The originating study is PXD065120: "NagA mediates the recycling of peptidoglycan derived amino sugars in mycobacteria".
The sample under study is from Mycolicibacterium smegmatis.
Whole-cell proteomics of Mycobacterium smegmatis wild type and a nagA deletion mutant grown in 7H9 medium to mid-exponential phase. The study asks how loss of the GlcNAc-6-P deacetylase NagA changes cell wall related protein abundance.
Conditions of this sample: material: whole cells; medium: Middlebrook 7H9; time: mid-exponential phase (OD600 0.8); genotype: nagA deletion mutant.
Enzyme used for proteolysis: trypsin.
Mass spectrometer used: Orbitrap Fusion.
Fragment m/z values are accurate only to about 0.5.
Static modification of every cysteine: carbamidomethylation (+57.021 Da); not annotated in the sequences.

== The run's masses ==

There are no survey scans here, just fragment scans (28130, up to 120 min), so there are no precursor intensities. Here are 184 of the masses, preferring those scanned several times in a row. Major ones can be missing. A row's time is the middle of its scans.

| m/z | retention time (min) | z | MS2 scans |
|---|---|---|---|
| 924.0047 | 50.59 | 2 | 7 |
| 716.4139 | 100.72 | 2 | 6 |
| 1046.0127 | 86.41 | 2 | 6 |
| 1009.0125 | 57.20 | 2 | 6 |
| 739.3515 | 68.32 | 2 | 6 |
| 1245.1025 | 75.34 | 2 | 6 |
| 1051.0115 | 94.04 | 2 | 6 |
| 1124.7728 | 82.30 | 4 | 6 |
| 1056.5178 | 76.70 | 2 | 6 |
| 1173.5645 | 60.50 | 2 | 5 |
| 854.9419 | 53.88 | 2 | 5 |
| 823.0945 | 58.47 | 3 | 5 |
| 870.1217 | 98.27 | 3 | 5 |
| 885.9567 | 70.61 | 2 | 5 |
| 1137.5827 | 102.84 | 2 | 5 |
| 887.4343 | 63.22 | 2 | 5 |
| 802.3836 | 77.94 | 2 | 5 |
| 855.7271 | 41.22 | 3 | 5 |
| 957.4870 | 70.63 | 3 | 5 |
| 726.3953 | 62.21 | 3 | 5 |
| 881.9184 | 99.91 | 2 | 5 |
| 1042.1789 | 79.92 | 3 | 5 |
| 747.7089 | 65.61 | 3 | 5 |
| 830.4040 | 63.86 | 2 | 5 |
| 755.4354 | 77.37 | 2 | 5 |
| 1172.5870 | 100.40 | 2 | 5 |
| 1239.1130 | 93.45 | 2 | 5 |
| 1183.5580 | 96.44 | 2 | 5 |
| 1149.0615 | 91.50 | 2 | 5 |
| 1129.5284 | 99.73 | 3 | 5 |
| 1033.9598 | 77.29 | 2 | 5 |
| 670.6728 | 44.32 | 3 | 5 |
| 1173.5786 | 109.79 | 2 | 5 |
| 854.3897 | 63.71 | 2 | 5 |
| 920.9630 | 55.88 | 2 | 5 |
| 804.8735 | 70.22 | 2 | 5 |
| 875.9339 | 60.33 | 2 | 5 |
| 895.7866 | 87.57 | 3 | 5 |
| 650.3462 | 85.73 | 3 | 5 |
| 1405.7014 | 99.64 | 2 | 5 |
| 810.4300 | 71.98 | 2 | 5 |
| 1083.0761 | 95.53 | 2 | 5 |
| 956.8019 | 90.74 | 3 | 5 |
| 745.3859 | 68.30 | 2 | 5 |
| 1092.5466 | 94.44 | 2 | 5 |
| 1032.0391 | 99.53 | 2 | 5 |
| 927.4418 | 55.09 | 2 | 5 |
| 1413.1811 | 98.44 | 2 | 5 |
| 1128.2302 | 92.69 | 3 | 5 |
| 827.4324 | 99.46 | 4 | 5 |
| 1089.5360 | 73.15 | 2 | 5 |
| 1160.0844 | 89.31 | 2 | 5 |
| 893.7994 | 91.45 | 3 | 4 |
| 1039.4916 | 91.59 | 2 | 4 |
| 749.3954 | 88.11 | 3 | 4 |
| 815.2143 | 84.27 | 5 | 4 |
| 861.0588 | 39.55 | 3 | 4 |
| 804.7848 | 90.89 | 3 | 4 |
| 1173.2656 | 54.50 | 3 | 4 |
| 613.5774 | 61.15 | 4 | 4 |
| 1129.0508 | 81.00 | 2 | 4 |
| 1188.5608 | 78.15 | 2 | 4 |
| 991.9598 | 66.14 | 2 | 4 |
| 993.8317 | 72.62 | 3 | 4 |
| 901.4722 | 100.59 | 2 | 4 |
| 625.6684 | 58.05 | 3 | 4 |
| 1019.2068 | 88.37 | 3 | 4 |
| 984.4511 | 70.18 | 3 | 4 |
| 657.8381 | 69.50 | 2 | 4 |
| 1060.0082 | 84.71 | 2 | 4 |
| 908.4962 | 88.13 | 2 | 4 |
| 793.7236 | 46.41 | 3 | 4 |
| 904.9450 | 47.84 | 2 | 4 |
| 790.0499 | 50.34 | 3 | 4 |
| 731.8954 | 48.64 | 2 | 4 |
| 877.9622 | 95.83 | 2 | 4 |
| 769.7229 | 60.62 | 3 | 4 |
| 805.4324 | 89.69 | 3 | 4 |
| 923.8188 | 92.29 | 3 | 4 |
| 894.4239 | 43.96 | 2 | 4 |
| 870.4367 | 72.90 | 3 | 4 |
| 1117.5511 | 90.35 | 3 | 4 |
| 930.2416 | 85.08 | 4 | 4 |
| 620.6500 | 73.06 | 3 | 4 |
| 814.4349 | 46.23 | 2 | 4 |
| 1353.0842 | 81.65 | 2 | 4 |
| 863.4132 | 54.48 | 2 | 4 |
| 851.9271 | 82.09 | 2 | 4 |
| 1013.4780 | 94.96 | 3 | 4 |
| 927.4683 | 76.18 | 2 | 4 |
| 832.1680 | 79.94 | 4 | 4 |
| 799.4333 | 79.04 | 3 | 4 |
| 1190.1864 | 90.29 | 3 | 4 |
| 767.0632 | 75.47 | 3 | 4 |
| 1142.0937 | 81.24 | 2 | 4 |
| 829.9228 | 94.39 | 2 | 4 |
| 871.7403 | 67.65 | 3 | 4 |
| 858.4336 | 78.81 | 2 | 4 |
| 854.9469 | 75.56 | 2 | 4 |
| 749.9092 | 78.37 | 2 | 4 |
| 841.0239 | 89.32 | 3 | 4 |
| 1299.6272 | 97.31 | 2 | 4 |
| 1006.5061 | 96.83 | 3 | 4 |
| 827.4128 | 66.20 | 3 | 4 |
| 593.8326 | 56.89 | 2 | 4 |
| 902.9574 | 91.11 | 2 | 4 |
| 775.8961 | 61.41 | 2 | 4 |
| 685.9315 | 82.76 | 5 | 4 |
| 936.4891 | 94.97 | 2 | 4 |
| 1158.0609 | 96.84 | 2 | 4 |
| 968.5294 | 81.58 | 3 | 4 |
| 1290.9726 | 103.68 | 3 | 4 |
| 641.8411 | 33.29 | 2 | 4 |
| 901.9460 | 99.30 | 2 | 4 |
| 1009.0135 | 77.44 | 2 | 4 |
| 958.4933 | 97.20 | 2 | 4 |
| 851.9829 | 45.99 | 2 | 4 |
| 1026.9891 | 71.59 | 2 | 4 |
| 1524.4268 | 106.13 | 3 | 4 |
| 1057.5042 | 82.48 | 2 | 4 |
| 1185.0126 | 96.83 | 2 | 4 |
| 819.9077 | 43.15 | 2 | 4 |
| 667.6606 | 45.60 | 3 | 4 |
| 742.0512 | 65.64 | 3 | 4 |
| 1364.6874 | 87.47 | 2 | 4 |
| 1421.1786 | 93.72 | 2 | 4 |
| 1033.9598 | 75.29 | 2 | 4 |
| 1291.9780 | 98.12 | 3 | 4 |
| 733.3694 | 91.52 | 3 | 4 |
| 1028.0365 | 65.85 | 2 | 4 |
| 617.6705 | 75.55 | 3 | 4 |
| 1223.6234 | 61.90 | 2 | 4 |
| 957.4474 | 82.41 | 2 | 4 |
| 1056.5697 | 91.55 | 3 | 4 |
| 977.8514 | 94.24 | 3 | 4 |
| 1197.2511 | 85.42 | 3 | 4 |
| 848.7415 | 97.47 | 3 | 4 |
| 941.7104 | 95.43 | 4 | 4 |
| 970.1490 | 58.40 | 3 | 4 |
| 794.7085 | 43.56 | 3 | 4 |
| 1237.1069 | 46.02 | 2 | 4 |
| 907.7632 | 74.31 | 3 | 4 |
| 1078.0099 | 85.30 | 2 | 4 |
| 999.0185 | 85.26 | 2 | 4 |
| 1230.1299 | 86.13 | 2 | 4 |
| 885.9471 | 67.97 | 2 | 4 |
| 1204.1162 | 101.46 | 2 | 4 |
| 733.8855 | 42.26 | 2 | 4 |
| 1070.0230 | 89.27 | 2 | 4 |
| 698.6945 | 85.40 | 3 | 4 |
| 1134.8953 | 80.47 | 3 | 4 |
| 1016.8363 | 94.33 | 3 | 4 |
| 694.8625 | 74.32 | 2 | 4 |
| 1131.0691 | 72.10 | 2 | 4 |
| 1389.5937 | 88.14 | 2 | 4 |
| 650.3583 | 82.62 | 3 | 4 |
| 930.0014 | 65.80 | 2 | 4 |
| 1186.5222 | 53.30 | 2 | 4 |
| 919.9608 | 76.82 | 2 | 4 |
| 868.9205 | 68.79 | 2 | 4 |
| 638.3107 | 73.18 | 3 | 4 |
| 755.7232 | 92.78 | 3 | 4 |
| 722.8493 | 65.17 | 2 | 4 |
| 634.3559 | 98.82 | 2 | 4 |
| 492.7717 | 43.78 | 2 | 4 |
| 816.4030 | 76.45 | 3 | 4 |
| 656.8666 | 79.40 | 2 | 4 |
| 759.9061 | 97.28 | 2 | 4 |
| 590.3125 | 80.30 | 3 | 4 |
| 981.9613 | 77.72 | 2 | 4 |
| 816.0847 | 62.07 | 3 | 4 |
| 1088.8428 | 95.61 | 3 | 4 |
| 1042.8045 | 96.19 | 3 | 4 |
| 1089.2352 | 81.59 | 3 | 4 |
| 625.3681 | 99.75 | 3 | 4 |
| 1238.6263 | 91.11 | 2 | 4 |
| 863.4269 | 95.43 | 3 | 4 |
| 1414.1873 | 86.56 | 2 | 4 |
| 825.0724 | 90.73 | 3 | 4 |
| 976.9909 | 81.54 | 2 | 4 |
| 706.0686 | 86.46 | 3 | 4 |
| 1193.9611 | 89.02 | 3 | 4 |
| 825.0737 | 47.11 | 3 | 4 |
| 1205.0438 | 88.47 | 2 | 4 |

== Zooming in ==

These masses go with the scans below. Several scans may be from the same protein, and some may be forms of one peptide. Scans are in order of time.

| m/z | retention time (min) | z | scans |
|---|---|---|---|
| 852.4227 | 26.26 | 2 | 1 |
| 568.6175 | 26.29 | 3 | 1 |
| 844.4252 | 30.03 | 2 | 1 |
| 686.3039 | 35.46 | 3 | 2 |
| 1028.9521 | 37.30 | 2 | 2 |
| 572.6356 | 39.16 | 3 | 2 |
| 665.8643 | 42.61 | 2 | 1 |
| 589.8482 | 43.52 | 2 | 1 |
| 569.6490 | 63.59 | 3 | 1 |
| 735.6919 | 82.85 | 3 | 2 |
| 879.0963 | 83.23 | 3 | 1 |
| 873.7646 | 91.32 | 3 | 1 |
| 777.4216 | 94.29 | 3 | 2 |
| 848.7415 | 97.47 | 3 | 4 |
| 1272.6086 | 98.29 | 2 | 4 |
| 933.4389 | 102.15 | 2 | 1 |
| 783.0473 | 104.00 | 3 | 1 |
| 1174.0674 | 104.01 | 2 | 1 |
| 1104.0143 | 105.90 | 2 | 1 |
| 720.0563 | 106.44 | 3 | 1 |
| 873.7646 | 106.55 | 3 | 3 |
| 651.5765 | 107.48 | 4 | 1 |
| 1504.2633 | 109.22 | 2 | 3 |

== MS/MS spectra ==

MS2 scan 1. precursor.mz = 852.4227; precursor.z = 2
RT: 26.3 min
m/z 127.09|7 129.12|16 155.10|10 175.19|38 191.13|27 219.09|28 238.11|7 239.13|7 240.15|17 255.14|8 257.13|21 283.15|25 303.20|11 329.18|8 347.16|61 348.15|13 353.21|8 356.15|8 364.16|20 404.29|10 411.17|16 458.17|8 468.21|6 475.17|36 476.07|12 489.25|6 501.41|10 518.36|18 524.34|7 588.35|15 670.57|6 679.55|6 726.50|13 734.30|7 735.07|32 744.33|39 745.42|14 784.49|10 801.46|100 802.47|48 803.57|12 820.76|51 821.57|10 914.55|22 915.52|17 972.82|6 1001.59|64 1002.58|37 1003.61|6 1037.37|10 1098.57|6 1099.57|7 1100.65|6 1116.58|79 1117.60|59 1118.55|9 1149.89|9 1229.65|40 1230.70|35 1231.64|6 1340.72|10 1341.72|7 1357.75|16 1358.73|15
Peak identities:
mz,ion
175.19,y(1)
303.20,y(2)
404.29,y(3)
518.36,y(4)
744.33,y(6)
801.46,y(7)
914.55,y(8)
1001.59,y(9)
501.41,y(9)^2
1116.58,y(10)
1229.65,y(11)
1357.75,y(12)
679.55,y(12)^2
219.09,b(2)
347.16,b(3)
475.17,b(4)
588.35,b(5)
726.50,y(6)-H2O
784.49,y(7)-NH3
1098.57,y(10)-H2O
1099.57,y(10)-NH3
1340.72,y(12)-NH3
670.57,y(12)-H2O^2
329.18,b(3)-H2O
458.17,b(4)-NH3
191.13,a(2)
476.07,b(4) 13C
745.42,y(6) 13C
802.47,y(7) 13C
1002.58,y(9) 13C
1100.65,y(10)-NH3 13C
1117.60,y(10) 13C
1230.70,y(11) 13C
1341.72,y(12)-NH3 13C
1358.73,y(12) 13C
Suggested sequence: M[Oxidation]AQQIDSLGPENTKR
How sure: 99%
From: Polyribonucleotide nucleotidyltransferase (pnp, A0QVQ5)

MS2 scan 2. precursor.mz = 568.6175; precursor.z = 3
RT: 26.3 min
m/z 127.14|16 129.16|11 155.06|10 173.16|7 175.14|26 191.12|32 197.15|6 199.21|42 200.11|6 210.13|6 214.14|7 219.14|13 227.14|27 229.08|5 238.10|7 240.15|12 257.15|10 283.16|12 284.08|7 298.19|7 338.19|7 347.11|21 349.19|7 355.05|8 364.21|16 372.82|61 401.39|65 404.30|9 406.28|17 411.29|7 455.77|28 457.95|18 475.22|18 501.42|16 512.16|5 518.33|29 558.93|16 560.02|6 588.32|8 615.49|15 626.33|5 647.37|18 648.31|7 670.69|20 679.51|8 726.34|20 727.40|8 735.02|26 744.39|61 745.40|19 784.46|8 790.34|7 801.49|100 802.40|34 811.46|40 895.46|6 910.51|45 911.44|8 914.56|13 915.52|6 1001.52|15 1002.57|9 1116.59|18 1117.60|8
The same neutral mass as scan 1, at another charge and at about the same time. The peaks in common include scan 1's y(4), y(6), y(7), y(8), y(9), y(9)^2, y(10) and y(12)^2.
Peak identities:
mz,ion
175.14,y(1)
404.30,y(3)
518.33,y(4)
647.37,y(5)
744.39,y(6)
801.49,y(7)
401.39,y(7)^2
914.56,y(8)
457.95,y(8)^2
1001.52,y(9)
501.42,y(9)^2
1116.59,y(10)
558.93,y(10)^2
615.49,y(11)^2
679.51,y(12)^2
219.14,b(2)
347.11,b(3)
475.22,b(4)
238.10,b(4)^2
588.32,b(5)
790.34,b(7)
726.34,y(6)-H2O
784.46,y(7)-NH3
191.12,a(2)
372.82,y(6)^2 or y(10)^3
648.31,y(5) 13C
745.40,y(6) 13C
802.40,y(7) 13C
915.52,y(8) 13C
1002.57,y(9) 13C
1117.60,y(10) 13C
Suggested sequence: M[Oxidation]AQQIDSLGPENTKR
How sure: 99%
From: Polyribonucleotide nucleotidyltransferase (pnp, A0QVQ5)

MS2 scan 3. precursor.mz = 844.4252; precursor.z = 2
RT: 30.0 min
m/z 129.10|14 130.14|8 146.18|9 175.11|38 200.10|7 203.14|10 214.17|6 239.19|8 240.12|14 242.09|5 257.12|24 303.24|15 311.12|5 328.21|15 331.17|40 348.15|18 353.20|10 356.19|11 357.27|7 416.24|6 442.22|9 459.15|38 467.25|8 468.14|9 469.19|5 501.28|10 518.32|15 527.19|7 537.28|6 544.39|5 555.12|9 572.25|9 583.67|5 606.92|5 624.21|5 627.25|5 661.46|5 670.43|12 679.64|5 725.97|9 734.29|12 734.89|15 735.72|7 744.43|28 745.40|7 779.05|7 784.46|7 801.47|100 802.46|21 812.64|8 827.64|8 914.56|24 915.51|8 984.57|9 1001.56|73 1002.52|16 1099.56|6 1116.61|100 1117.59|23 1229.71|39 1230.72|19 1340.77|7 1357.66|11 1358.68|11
Relative to scan 2, the neutral mass is about 15.99 Da lighter. The peaks in common include scan 2's y(4), y(6), y(7), y(8), y(9), y(10) and y(12)^2. Shifted by that mass: that scan's b(2) to 203.14, b(3) to 331.17, b(4) to 459.15, b(5) to 572.25.
Peak identities:
mz,ion
303.24,y(2)
518.32,y(4)
744.43,y(6)
801.47,y(7)
914.56,y(8)
1001.56,y(9)
1116.61,y(10)
1229.71,y(11)
1357.66,y(12)
679.64,y(12)^2
779.05,y(14)^2
203.14,b(2)
331.17,b(3)
459.15,b(4)
572.25,b(5)
784.46,y(7)-NH3
984.57,y(9)-NH3
1099.56,y(10)-NH3
1340.77,y(12)-NH3
442.22,b(4)-NH3
544.39,a(5)
175.11,y(1) or a(2)
501.28,y(4)-NH3 or y(9)^2
670.43,b(6)-NH3 or y(12)-H2O^2
745.40,y(6) 13C
802.46,y(7) 13C
915.51,y(8) 13C
1002.52,y(9) 13C
1117.59,y(10) 13C
1230.72,y(11) 13C
1358.68,y(12) 13C
Suggested sequence: MAQQIDSLGPENTKR
How sure: 99%
From: Polyribonucleotide nucleotidyltransferase (pnp, A0QVQ5)

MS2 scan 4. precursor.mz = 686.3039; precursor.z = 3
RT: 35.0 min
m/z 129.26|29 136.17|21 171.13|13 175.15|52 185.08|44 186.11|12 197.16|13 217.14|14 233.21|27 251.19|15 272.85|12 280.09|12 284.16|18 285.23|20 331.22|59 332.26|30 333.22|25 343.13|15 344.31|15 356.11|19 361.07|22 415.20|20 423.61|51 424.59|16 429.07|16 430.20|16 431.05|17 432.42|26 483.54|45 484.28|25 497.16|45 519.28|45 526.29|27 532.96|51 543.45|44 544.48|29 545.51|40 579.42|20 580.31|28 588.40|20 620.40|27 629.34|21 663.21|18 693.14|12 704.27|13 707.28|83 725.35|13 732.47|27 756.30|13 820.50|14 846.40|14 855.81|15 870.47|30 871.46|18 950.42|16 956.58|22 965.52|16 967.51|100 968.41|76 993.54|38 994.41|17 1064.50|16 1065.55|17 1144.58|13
Peak identities:
mz,ion
175.15,y(1)
333.22,y(3)
519.28,y(5)
620.40,y(6)
707.28,y(7)
870.47,y(8)
967.51,y(9)
484.28,y(9)^2
1064.50,y(10)
532.96,y(10)^2
285.23,b(4)^2
732.47,b(5)
846.40,b(6)
423.61,b(6)^2
993.54,b(7)
497.16,b(7)^2
545.51,b(8)^2
136.17,imm Y
871.46,y(8) 13C
968.41,y(9) 13C
994.41,b(7) 13C
Suggested sequence: YMHHYNFPPYSTGETGR
How sure: 99%
From: Polyribonucleotide nucleotidyltransferase (pnp, A0QVQ5)

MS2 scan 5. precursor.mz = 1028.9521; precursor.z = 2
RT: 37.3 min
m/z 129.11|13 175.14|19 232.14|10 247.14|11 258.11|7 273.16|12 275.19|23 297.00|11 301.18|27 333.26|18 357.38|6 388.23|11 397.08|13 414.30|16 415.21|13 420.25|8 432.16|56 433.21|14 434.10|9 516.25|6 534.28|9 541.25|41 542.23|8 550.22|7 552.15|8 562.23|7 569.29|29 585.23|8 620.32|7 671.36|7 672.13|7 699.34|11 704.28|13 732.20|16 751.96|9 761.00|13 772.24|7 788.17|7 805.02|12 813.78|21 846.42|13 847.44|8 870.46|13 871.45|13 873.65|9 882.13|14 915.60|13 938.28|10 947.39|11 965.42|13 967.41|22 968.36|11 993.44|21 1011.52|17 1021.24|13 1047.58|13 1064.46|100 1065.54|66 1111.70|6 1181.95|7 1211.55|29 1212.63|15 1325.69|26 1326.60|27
The same neutral mass as scan 4, at another charge, but 2 min later. Shared peaks include scan 4's b(6), b(7), y(1), y(3), y(6), y(8), y(9) and y(10).
Peak identities:
mz,ion
175.14,y(1)
232.14,y(2)
333.26,y(3)
620.32,y(6)
870.46,y(8)
967.41,y(9)
1064.46,y(10)
1211.55,y(11)
1325.69,y(12)
882.13,y(15)^2
947.39,y(16)^2
432.16,b(3)
569.29,b(4)
732.20,b(5)
846.42,b(6)
993.44,b(7)
414.30,b(3)-H2O
552.15,b(4)-NH3
541.25,a(4)
704.28,a(5)
965.42,a(7)
433.21,b(3) 13C
847.44,b(6) 13C
968.36,y(9) 13C
1065.54,y(10) 13C
1212.63,y(11) 13C
Suggested sequence: YMHHYNFPPYSTGETGR
How sure: 99%
From: Polyribonucleotide nucleotidyltransferase (pnp, A0QVQ5)

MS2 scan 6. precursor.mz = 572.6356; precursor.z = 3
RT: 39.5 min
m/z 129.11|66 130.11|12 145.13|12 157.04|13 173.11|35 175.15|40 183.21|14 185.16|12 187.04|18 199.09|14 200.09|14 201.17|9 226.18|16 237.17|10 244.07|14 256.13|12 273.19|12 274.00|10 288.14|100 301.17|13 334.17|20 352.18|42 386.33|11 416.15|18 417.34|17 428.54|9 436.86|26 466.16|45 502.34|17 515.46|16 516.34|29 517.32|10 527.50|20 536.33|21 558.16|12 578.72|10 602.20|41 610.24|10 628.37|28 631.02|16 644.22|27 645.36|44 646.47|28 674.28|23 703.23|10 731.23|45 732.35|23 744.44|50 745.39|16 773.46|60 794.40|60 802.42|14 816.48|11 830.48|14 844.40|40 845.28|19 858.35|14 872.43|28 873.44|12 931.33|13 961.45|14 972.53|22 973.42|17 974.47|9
Peak identities:
mz,ion
175.15,y(1)
516.34,y(4)
645.36,y(5)
744.44,y(6)
436.86,y(7)^2
558.16,y(9)^2
386.33,b(3)
602.20,b(5)
731.23,b(6)
844.40,b(7)
972.53,b(8)
536.33,b(9)^2
628.37,y(5)-NH3
517.32,y(4) 13C
732.35,b(6) 13C
745.39,y(6) 13C
845.28,b(7) 13C
973.42,b(8) 13C
Suggested sequence: NDRTDEIKVEVLER
How sure: 99%
From: Polyribonucleotide nucleotidyltransferase (pnp, A0QVQ5)

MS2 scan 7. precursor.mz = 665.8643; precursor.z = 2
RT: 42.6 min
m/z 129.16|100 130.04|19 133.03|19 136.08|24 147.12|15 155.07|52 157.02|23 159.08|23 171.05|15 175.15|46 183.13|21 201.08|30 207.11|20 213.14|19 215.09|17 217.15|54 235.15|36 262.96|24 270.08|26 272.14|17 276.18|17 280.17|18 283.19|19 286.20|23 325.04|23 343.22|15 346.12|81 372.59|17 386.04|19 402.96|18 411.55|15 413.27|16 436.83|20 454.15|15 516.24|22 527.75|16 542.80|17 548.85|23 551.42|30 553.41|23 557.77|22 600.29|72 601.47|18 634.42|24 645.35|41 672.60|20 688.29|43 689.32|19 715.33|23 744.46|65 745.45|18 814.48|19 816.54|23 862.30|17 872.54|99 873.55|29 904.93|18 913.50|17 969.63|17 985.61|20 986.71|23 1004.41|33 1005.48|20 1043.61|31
Relative to scan 6, this peptide measures about 385.17 Da lighter. Recurring here: that scan's y(1), y(4), y(5), y(6) and y(7)^2. Moved by the same mass: scan 6's b(5) to 217.15 (b(2) here), b(6) to 346.12 (b(3) here).
Peak identities:
mz,ion
175.15,y(1)
516.24,y(4)
645.35,y(5)
744.46,y(6)
872.54,y(7)
436.83,y(7)^2
985.61,y(8)
217.15,b(2)
346.12,b(3)
286.20,y(2)-H2O
745.45,y(6) 13C
873.55,y(7) 13C
Suggested sequence: TDEIKVEVLER
How sure: 99%
From: Polyribonucleotide nucleotidyltransferase (pnp, A0QVQ5)

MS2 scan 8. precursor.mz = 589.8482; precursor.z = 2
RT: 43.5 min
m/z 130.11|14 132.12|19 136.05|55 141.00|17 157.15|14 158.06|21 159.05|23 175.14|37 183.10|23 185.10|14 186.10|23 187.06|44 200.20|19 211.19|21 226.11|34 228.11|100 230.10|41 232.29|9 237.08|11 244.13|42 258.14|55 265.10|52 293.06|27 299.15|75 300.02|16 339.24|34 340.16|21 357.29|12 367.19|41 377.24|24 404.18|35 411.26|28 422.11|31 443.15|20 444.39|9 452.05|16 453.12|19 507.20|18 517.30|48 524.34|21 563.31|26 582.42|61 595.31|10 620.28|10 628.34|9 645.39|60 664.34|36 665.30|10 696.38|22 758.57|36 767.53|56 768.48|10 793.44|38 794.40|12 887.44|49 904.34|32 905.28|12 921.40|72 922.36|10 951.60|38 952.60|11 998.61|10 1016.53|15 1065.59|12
Peak identities:
mz,ion
244.13,y(2)
357.29,y(3)
582.42,y(5)
696.38,y(6)
767.53,y(7)
951.60,y(9)
1065.59,y(10)
228.11,b(2)
299.15,b(3)
130.11,y(1)-NH3
226.11,y(2)-H2O
339.24,y(3)-H2O
211.19,b(2)-NH3
200.20,a(2)
768.48,y(7) 13C
952.60,y(9) 13C
Suggested sequence: INAIANPQLPK
How sure: 99%
From: Polyribonucleotide nucleotidyltransferase (pnp, A0QVQ5)

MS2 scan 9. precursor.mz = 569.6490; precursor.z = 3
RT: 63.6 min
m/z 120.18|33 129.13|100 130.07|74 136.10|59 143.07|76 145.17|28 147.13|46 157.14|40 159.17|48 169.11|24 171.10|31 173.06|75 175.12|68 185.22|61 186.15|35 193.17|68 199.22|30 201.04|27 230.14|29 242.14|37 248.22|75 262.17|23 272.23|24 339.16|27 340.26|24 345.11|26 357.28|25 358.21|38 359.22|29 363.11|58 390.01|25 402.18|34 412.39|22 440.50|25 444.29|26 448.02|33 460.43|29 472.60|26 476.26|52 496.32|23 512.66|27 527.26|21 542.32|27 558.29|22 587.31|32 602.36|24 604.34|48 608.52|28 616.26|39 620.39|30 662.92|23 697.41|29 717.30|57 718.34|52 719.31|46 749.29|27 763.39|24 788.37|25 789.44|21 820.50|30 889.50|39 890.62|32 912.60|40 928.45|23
Peak identities:
mz,ion
147.13,y(1)
248.22,y(2)
363.11,y(3)
476.26,y(4)
604.34,y(5)
717.30,y(6)
788.37,y(7)
889.50,y(8)
171.10,b(2)
616.26,b(12)^2
129.13,y(1)-H2O
230.14,y(2)-H2O
143.07,a(2)
460.43,b(9)^2 or y(12)^3
120.18,imm F
Suggested sequence: VAGTKDFVTALQLDTK
How sure: 99%
From: Polyribonucleotide nucleotidyltransferase (pnp, A0QVQ5)

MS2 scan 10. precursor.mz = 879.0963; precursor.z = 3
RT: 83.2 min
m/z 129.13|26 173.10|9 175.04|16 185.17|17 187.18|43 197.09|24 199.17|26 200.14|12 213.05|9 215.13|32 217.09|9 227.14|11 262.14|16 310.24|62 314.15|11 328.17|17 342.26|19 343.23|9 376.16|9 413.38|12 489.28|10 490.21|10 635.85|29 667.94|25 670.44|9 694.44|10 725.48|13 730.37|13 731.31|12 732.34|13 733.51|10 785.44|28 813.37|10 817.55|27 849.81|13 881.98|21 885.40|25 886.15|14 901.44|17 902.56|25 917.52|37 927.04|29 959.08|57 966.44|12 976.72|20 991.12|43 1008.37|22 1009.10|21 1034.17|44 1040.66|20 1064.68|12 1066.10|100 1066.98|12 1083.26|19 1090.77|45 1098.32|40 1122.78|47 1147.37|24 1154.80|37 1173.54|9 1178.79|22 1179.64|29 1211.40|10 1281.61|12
Peak identities:
mz,ion
175.04,y(1)
966.44,y(8)
667.94,y(11)^2
725.48,y(12)^2
817.55,y(14)^2
881.98,y(15)^2
917.52,y(16)^2
991.12,y(17)^2
1040.66,y(18)^2
1098.32,y(19)^2
1154.80,y(20)^2
1211.40,y(21)^2
215.13,b(2)
328.17,b(3)
1147.37,b(20)^2
489.28,y(4)-NH3
197.09,b(2)-H2O
310.24,b(3)-H2O
1173.54,b(21)-H2O^2
187.18,a(2)
Suggested sequence: LTILDVM[Oxidation]AEAIDRPDEM[Oxidation]SPYAPR
How sure: 99%
From: Polyribonucleotide nucleotidyltransferase (pnp, A0QVQ5)

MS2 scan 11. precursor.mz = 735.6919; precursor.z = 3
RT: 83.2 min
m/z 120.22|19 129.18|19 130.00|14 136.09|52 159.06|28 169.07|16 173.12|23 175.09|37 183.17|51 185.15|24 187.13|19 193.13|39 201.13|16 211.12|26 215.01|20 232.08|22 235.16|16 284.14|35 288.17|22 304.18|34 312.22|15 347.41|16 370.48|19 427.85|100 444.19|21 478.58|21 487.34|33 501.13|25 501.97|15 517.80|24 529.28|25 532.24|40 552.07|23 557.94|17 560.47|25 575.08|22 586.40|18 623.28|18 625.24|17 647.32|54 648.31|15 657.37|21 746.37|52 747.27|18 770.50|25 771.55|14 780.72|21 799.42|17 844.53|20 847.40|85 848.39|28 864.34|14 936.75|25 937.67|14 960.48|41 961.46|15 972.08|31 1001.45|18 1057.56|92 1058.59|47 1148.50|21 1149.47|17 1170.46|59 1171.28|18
Peak identities:
mz,ion
175.09,y(1)
304.18,y(2)
532.24,y(4)
647.32,y(5)
746.37,y(6)
847.40,y(7)
960.48,y(8)
1057.56,y(9)
529.28,y(9)^2
427.85,b(7)^2
1001.45,b(8)
501.13,b(8)^2
1148.50,b(9)
575.08,b(9)^2
623.28,b(10)^2
487.34,b(12)^3
312.22,a(3)
120.22,imm F
648.31,y(5) 13C
747.27,y(6) 13C
848.39,y(7) 13C
961.46,y(8) 13C
1058.59,y(9) 13C
1149.47,b(9) 13C
Suggested sequence: NPKDHFDFFPLTVDVEER
How sure: 99%
From: Polyribonucleotide nucleotidyltransferase (pnp, A0QVQ5)

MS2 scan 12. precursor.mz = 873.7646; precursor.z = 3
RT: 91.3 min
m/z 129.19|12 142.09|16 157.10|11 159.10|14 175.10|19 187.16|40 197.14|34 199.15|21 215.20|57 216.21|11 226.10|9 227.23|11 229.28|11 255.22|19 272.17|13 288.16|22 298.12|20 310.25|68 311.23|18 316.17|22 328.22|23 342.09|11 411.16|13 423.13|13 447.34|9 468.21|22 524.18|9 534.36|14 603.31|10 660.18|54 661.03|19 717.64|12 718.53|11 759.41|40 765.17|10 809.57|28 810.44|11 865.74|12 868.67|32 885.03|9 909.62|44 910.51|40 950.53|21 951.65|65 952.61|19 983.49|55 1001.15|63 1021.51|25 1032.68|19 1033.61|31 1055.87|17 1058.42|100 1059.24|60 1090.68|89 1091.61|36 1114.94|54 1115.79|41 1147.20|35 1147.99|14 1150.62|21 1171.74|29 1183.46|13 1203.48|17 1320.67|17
Compared with scan 10, this peptide measures about 16.00 Da lighter. Recurring here: scan 10's b(2), b(3) and y(1). Moved by the same mass, divided by the ion's charge: that scan's y(8) to 950.53, y(11)^2 to 660.18, y(12)^2 to 717.64, y(14)^2 to 809.57, y(16)^2 to 909.62.
Peak identities:
mz,ion
175.10,y(1)
272.17,y(2)
603.31,y(5)
411.16,y(7)^2
950.53,y(8)
660.18,y(11)^2
717.64,y(12)^2
809.57,y(14)^2
909.62,y(16)^2
1032.68,y(18)^2
1203.48,y(21)^2
215.20,b(2)
328.22,b(3)
157.10,y(1)-H2O
255.22,y(2)-NH3
197.14,b(2)-H2O
310.25,b(3)-H2O
187.16,a(2)
Suggested sequence: LTILDVM[Oxidation]AEAIDRPDEMSPYAPR
How sure: 99%
From: Polyribonucleotide nucleotidyltransferase (pnp, A0QVQ5)

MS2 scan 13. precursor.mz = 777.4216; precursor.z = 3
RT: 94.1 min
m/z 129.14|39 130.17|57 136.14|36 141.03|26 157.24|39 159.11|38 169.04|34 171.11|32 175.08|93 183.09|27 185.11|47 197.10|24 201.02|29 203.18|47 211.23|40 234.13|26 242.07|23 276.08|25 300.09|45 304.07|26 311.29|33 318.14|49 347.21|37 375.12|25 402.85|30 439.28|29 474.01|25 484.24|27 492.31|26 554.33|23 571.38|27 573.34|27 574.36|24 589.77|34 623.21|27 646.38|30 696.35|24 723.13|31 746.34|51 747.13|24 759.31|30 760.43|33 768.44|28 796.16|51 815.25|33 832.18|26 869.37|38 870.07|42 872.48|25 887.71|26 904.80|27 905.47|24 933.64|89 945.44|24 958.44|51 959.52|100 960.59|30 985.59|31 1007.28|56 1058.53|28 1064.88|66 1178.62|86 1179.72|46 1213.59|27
Peak identities:
mz,ion
234.13,y(2)
347.21,y(3)
484.24,y(4)
696.35,y(6)
1178.62,y(11)
589.77,y(11)^2
646.38,y(12)^2
746.34,y(14)^2
796.16,y(15)^2
869.37,y(16)^2
905.47,y(17)^2
933.64,y(18)^2
1007.28,y(19)^2
1064.88,y(20)^2
203.18,b(2)
318.14,b(3)
129.14,y(1)-H2O
185.11,b(2)-H2O
300.09,b(3)-H2O
175.08,a(2)
1179.72,y(11) 13C
Suggested sequence: TTDFGAFVSLLPGRDGLVHISK
How sure: 99%
From: Polyribonucleotide nucleotidyltransferase (pnp, A0QVQ5)

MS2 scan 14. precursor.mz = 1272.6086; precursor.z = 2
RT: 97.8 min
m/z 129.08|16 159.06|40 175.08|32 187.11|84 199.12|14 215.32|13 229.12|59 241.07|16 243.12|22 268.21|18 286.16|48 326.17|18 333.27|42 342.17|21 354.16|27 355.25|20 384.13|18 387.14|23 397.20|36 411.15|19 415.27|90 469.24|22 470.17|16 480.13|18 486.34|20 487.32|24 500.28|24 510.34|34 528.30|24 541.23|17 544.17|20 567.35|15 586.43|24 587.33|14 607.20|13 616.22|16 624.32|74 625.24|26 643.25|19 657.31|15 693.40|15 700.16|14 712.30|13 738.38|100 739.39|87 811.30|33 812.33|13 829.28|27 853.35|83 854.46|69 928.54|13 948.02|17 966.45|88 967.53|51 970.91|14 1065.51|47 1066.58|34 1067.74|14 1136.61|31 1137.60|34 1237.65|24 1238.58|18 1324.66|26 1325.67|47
Peak identities:
mz,ion
175.08,y(1)
333.27,y(3)
480.13,y(4)
567.35,y(5)
624.32,y(6)
738.38,y(7)
853.35,y(8)
966.45,y(9)
1065.51,y(10)
1136.61,y(11)
1237.65,y(12)
1324.66,y(13)
187.11,b(2)
286.16,b(3)
415.27,b(4)
528.30,b(5)
657.31,b(6)
829.28,b(8)
928.54,b(9)
607.20,y(6)-NH3
268.21,b(3)-H2O
397.20,b(4)-H2O
510.34,b(5)-H2O
811.30,b(8)-H2O
159.06,a(2)
387.14,a(4)
500.28,a(5)
625.24,y(6) 13C
812.33,b(8)-H2O 13C
967.53,y(9) 13C
1066.58,y(10) 13C
1238.58,y(12) 13C
Suggested sequence: SVVELEDGVYESTAVIDNGSFGTR
How sure: 99%
From: Polyribonucleotide nucleotidyltransferase (pnp, A0QVQ5)

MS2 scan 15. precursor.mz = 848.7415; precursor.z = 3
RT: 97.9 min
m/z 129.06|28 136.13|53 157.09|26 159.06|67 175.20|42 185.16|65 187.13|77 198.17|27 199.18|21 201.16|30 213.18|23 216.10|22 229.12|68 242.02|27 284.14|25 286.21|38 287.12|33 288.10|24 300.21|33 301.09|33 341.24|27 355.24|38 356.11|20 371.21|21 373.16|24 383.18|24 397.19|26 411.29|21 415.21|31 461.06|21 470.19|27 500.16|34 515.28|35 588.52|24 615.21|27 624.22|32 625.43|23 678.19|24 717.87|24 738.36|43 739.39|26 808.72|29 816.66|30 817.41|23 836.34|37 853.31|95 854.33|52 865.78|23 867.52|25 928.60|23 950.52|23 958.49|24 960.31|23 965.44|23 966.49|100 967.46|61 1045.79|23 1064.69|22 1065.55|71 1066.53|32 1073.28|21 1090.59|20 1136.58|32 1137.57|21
Same neutral mass as scan 14, in a different charge state and at about the same time. The peaks in common include that scan's b(9), y(1), y(6), y(7), y(8), y(9), y(10) and y(11).
Peak identities:
mz,ion
175.20,y(1)
284.14,y(5)^2
624.22,y(6)
738.36,y(7)
853.31,y(8)
966.49,y(9)
1065.55,y(10)
1136.58,y(11)
187.13,b(2)
286.21,b(3)
415.21,b(4)
928.60,b(9)
157.09,y(1)-H2O
397.19,b(4)-H2O
159.06,a(2)
136.13,imm Y
739.39,y(7) 13C
854.33,y(8) 13C
967.46,y(9) 13C
1066.53,y(10) 13C
1137.57,y(11) 13C
Suggested sequence: SVVELEDGVYESTAVIDNGSFGTR
How sure: 99%
From: Polyribonucleotide nucleotidyltransferase (pnp, A0QVQ5)

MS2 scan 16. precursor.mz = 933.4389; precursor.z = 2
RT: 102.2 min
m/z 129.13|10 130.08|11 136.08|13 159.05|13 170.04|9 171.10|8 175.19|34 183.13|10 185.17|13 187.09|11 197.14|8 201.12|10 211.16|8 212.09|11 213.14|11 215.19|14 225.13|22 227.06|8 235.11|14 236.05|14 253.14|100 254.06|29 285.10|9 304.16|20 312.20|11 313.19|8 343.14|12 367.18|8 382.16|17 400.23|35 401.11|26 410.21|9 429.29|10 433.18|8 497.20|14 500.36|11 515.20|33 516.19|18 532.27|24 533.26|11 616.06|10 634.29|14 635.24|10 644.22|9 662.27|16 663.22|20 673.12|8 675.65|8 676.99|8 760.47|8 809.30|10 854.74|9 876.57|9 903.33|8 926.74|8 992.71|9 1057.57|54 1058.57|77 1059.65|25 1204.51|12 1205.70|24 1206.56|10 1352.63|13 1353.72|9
Against scan 11, the neutral mass is about 339.19 Da lighter. The peaks in common include that scan's y(1), y(2), y(4) and y(9). Shifted by that mass: that scan's b(8) to 662.27 (b(5) here), b(9) to 809.30 (b(6) here).
Peak identities:
mz,ion
175.19,y(1)
304.16,y(2)
433.18,y(3)
532.27,y(4)
1057.57,y(9)
1204.51,y(10)
253.14,b(2)
400.23,b(3)
515.20,b(4)
662.27,b(5)
809.30,b(6)
235.11,b(2)-H2O
382.16,b(3)-H2O
497.20,b(4)-H2O
644.22,b(5)-H2O
225.13,a(2)
634.29,a(5)
Suggested sequence: DHFDFFPLTVDVEER
How sure: 99%
From: Polyribonucleotide nucleotidyltransferase (pnp, A0QVQ5)

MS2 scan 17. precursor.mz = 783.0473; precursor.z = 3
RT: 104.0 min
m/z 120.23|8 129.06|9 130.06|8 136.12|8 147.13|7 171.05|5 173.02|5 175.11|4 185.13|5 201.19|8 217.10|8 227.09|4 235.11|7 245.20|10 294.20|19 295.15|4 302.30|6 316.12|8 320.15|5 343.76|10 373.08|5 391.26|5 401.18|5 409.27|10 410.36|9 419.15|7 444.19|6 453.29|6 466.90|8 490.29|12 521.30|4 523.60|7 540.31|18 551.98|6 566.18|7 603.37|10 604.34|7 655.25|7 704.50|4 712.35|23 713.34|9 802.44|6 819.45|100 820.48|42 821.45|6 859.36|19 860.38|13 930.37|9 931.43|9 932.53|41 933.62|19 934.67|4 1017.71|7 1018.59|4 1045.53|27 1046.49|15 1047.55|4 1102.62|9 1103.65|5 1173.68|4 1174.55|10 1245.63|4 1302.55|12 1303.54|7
Peak identities:
mz,ion
147.13,y(1)
294.20,y(2)
409.27,y(3)
540.31,y(4)
655.25,y(5)
712.35,y(6)
859.36,y(7)
930.37,y(8)
1174.55,y(10)
1245.63,y(11)
1302.55,y(12)
320.15,b(2)
419.15,b(3)
490.29,b(4)
603.37,b(5)
704.50,b(6)
819.45,b(7)
932.53,b(8)
466.90,b(8)^2
1102.62,b(10)
551.98,b(10)^2
1173.68,b(11)
802.44,b(7)-NH3
129.06,a(1) or y(1)-H2O
1045.53,y(9) or b(9)
120.23,imm F
136.12,imm Y
713.34,y(6) 13C
820.48,b(7) 13C
860.38,y(7) 13C
933.62,b(8) 13C
1103.65,b(10) 13C
1303.54,y(12) 13C
Suggested sequence: RYVALTDILGAEDAFGDMDFK
How sure: 99%
From: Polyribonucleotide nucleotidyltransferase (pnp, A0QVQ5)

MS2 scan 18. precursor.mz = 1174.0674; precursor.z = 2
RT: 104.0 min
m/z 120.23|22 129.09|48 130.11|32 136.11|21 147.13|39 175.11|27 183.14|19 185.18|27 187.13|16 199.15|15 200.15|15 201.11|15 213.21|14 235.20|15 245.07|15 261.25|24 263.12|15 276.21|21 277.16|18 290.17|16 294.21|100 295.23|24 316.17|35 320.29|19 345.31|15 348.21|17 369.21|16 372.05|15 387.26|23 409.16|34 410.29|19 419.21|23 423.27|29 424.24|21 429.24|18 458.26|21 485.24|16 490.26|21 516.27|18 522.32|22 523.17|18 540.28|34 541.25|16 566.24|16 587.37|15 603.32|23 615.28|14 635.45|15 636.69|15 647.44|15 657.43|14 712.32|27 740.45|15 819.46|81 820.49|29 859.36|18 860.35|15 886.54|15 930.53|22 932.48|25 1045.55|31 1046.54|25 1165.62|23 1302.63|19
The same neutral mass as scan 17, in a different charge state and at about the same time. Shared peaks include scan 17's b(8), y(1), y(2), y(3), y(4), y(6), y(7) and y(8).
Peak identities:
mz,ion
147.13,y(1)
294.21,y(2)
409.16,y(3)
540.28,y(4)
712.32,y(6)
859.36,y(7)
930.53,y(8)
320.29,b(2)
419.21,b(3)
490.26,b(4)
603.32,b(5)
819.46,b(7)
932.48,b(8)
276.21,y(2)-H2O
522.32,y(4)-H2O
129.09,a(1)
1045.55,y(9) or b(9)
1302.63,y(12) or b(12)
120.23,imm F
136.11,imm Y
541.25,y(4) 13C
820.49,b(7) 13C
Suggested sequence: RYVALTDILGAEDAFGDMDFK
How sure: 99%
From: Polyribonucleotide nucleotidyltransferase (pnp, A0QVQ5)

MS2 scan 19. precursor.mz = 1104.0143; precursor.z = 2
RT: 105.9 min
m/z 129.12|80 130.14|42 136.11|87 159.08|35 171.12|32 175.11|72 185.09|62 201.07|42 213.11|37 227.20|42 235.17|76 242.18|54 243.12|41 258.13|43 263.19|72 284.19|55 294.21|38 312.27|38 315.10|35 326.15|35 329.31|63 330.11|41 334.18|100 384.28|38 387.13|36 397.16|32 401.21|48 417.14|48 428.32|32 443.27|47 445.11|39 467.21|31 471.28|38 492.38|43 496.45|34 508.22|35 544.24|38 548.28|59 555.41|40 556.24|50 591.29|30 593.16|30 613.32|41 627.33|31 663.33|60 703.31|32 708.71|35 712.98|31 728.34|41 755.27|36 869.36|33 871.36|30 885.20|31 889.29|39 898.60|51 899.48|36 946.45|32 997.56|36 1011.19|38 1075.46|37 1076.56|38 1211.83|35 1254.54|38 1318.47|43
Peak identities:
mz,ion
294.21,y(2)
556.24,y(4)
728.34,y(6)
1318.47,y(12)
263.19,b(2)
334.18,b(3)
548.28,b(5)
663.33,b(6)
129.12,y(1)-H2O
235.17,a(2)
946.45,y(8) or b(9)
Suggested sequence: YVALTDILGAEDAFGDM[Oxidation]DFK
How sure: 90%
From: Polyribonucleotide nucleotidyltransferase (pnp, A0QVQ5)

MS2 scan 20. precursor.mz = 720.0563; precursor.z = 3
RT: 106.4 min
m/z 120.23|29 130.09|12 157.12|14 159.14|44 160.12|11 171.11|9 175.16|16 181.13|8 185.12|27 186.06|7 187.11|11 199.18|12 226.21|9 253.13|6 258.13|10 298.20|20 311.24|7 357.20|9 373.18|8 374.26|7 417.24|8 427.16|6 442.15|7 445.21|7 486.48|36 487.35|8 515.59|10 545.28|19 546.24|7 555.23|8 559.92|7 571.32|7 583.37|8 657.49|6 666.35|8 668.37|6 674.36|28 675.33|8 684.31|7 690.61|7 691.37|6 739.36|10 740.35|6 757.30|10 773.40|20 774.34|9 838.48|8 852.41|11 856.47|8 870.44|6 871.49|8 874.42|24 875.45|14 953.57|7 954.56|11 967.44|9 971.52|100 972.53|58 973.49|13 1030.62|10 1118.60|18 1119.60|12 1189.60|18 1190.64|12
Peak identities:
mz,ion
175.16,y(1)
417.24,y(3)
545.28,y(4)
674.36,y(5)
773.40,y(6)
874.42,y(7)
971.52,y(8)
486.48,y(8)^2
1118.60,y(9)
559.92,y(9)^2
1189.60,y(10)
185.12,b(2)
298.20,b(3)
583.37,b(6)
870.44,b(8)
871.49,b(16)^2
856.47,y(7)-H2O
953.57,y(8)-H2O
954.56,y(8)-NH3
666.35,b(7)-H2O
852.41,b(8)-H2O
157.12,a(2) or y(1)-H2O
159.14,imm W
546.24,y(4) 13C
675.33,y(5) 13C
774.34,y(6) 13C
875.45,y(7) 13C
972.53,y(8) 13C
1119.60,y(9) 13C
1190.64,y(10) 13C
Suggested sequence: IALIDGTWVAFPTVEQLER
How sure: 99%
From: Polyribonucleotide nucleotidyltransferase (pnp, A0QVQ5)

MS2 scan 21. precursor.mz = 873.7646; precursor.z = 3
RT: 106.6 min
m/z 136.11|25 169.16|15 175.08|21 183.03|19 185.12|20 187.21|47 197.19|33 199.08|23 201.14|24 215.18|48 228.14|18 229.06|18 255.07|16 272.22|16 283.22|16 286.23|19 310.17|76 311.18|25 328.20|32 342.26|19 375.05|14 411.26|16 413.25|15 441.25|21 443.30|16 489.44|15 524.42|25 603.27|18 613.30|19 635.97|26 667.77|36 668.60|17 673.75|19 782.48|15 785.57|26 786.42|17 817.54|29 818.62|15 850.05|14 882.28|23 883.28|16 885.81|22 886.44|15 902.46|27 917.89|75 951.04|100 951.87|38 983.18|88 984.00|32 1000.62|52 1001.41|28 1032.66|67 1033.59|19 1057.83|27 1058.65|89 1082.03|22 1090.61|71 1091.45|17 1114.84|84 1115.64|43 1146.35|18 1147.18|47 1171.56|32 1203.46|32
The same precursor as scan 12, but 15 min later. A modification may sit on another residue here, which would move the fragments between the two sites. The peaks in common include scan 12's b(2), b(3), y(1), y(2), y(5), y(18)^2 and y(21)^2.
Peak identities:
mz,ion
175.08,y(1)
272.22,y(2)
603.27,y(5)
667.77,y(11)^2
817.54,y(14)^2
882.28,y(15)^2
917.89,y(16)^2
983.18,y(17)^2
1032.66,y(18)^2
1203.46,y(21)^2
215.18,b(2)
328.20,b(3)
441.25,b(4)
255.07,y(2)-NH3
197.19,b(2)-H2O
310.17,b(3)-H2O
187.21,a(2)
1057.83,b(19)^2 or b(10)
136.11,imm Y
Suggested sequence: LTILDVMAEAIDRPDEM[Oxidation]SPYAPR
How sure: 99%
From: Polyribonucleotide nucleotidyltransferase (pnp, A0QVQ5)

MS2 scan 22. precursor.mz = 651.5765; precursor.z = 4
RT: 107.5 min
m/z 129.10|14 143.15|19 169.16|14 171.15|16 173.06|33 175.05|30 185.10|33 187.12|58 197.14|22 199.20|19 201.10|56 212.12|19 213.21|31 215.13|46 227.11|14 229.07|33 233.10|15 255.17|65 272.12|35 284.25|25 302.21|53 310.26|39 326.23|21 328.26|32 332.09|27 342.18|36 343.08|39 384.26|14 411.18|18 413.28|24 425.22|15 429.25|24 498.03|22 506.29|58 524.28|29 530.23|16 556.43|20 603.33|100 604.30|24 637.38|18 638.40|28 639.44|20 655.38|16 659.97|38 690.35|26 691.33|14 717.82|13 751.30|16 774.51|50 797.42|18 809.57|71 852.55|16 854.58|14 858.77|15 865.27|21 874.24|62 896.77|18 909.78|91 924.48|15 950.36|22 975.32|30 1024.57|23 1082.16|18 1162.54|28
Compared with scan 12, the neutral mass is about 16.00 Da lighter. Shared peaks include scan 12's y(2), y(5), y(7)^2, y(8), y(11)^2, y(12)^2, y(14)^2 and y(16)^2. Shifted by that mass, divided by the ion's charge: that scan's y(18)^2 to 1024.57.
Peak identities:
mz,ion
175.05,y(1)
272.12,y(2)
343.08,y(3)
506.29,y(4)
603.33,y(5)
302.21,y(5)^2
690.35,y(6)
411.18,y(7)^2
950.36,y(8)
1162.54,y(10)
659.97,y(11)^2
717.82,y(12)^2
809.57,y(14)^2
874.24,y(15)^2
909.78,y(16)^2
975.32,y(17)^2
1024.57,y(18)^2
1082.16,y(19)^2
215.13,b(2)
328.26,b(3)
556.43,b(5)
655.38,b(6)
255.17,y(2)-NH3
197.14,b(2)-H2O
637.38,b(6)-H2O
187.12,a(2)
413.28,a(4)
604.30,y(5) 13C
691.33,y(6) 13C
Suggested sequence: LTILDVMAEAIDRPDEMSPYAPR
How sure: 99%
From: Polyribonucleotide nucleotidyltransferase (pnp, A0QVQ5)

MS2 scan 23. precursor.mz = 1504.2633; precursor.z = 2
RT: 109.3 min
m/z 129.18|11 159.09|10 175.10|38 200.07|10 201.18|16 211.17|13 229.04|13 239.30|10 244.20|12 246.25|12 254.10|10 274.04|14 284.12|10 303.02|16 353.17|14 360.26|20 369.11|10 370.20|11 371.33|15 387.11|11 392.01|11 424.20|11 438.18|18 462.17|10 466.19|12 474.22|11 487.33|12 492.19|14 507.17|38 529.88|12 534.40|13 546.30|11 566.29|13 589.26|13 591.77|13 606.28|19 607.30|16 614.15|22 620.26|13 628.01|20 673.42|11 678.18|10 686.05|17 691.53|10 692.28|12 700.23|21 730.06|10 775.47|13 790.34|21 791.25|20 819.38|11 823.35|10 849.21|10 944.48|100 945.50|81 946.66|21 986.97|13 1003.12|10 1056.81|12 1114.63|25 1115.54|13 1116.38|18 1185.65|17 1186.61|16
Peak identities:
mz,ion
175.10,y(1)
246.25,y(2)
303.02,y(3)
360.26,y(4)
700.23,y(8)
944.48,y(10)
1114.63,y(12)
1185.65,y(13)
229.04,b(2)
507.17,b(4)
606.28,b(5)
790.34,b(7)
211.17,b(2)-H2O
201.18,a(2)
1115.54,y(12) 13C
Suggested sequence: DLYDVLAINAASM[Oxidation]STQLAGLPFSGPVGGAR
How sure: 90%
From: Polyribonucleotide nucleotidyltransferase (pnp, A0QVQ5)

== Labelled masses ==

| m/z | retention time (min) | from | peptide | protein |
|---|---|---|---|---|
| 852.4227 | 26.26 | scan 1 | M[Oxidation]AQQIDSLGPENTKR | pnp |
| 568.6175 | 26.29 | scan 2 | M[Oxidation]AQQIDSLGPENTKR | pnp |
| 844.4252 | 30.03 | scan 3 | MAQQIDSLGPENTKR | pnp |
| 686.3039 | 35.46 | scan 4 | YMHHYNFPPYSTGETGR | pnp |
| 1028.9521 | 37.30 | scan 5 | YMHHYNFPPYSTGETGR | pnp |
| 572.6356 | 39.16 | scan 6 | NDRTDEIKVEVLER | pnp |
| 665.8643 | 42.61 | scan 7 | TDEIKVEVLER | pnp |
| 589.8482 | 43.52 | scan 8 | INAIANPQLPK | pnp |
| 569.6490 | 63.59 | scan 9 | VAGTKDFVTALQLDTK | pnp |
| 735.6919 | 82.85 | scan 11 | NPKDHFDFFPLTVDVEER | pnp |
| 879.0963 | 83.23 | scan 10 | LTILDVM[Oxidation]AEAIDRPDEM[Oxidation]SPYAPR | pnp |
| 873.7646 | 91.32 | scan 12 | LTILDVM[Oxidation]AEAIDRPDEMSPYAPR | pnp |
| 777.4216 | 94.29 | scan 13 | TTDFGAFVSLLPGRDGLVHISK | pnp |
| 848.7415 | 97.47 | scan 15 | SVVELEDGVYESTAVIDNGSFGTR | pnp |
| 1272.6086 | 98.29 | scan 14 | SVVELEDGVYESTAVIDNGSFGTR | pnp |
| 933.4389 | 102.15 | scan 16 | DHFDFFPLTVDVEER | pnp |
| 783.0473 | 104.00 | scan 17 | RYVALTDILGAEDAFGDMDFK | pnp |
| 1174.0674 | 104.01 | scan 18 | RYVALTDILGAEDAFGDMDFK | pnp |
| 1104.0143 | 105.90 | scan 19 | YVALTDILGAEDAFGDM[Oxidation]DFK | pnp |
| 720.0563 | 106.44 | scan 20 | IALIDGTWVAFPTVEQLER | pnp |
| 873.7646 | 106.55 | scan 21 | LTILDVMAEAIDRPDEM[Oxidation]SPYAPR | pnp |
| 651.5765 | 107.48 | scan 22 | LTILDVMAEAIDRPDEMSPYAPR | pnp |
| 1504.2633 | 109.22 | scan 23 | DLYDVLAINAASM[Oxidation]STQLAGLPFSGPVGGAR | pnp |

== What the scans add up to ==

- Scans 1, 2, 3, 4, 5, 6, 7, 8, 9, 10, 11, 12, 13, 14, 15, 16, 17, 18, 19, 20, 21, 22 and 23: 15 peptides of Polyribonucleotide nucleotidyltransferase (pnp, A0QVQ5). These scans cover residues 2-25, 61-78, 136-184, 300-313, 393-424, 514-550, 571-593, 651-661 and 673-694 of its 763 residues.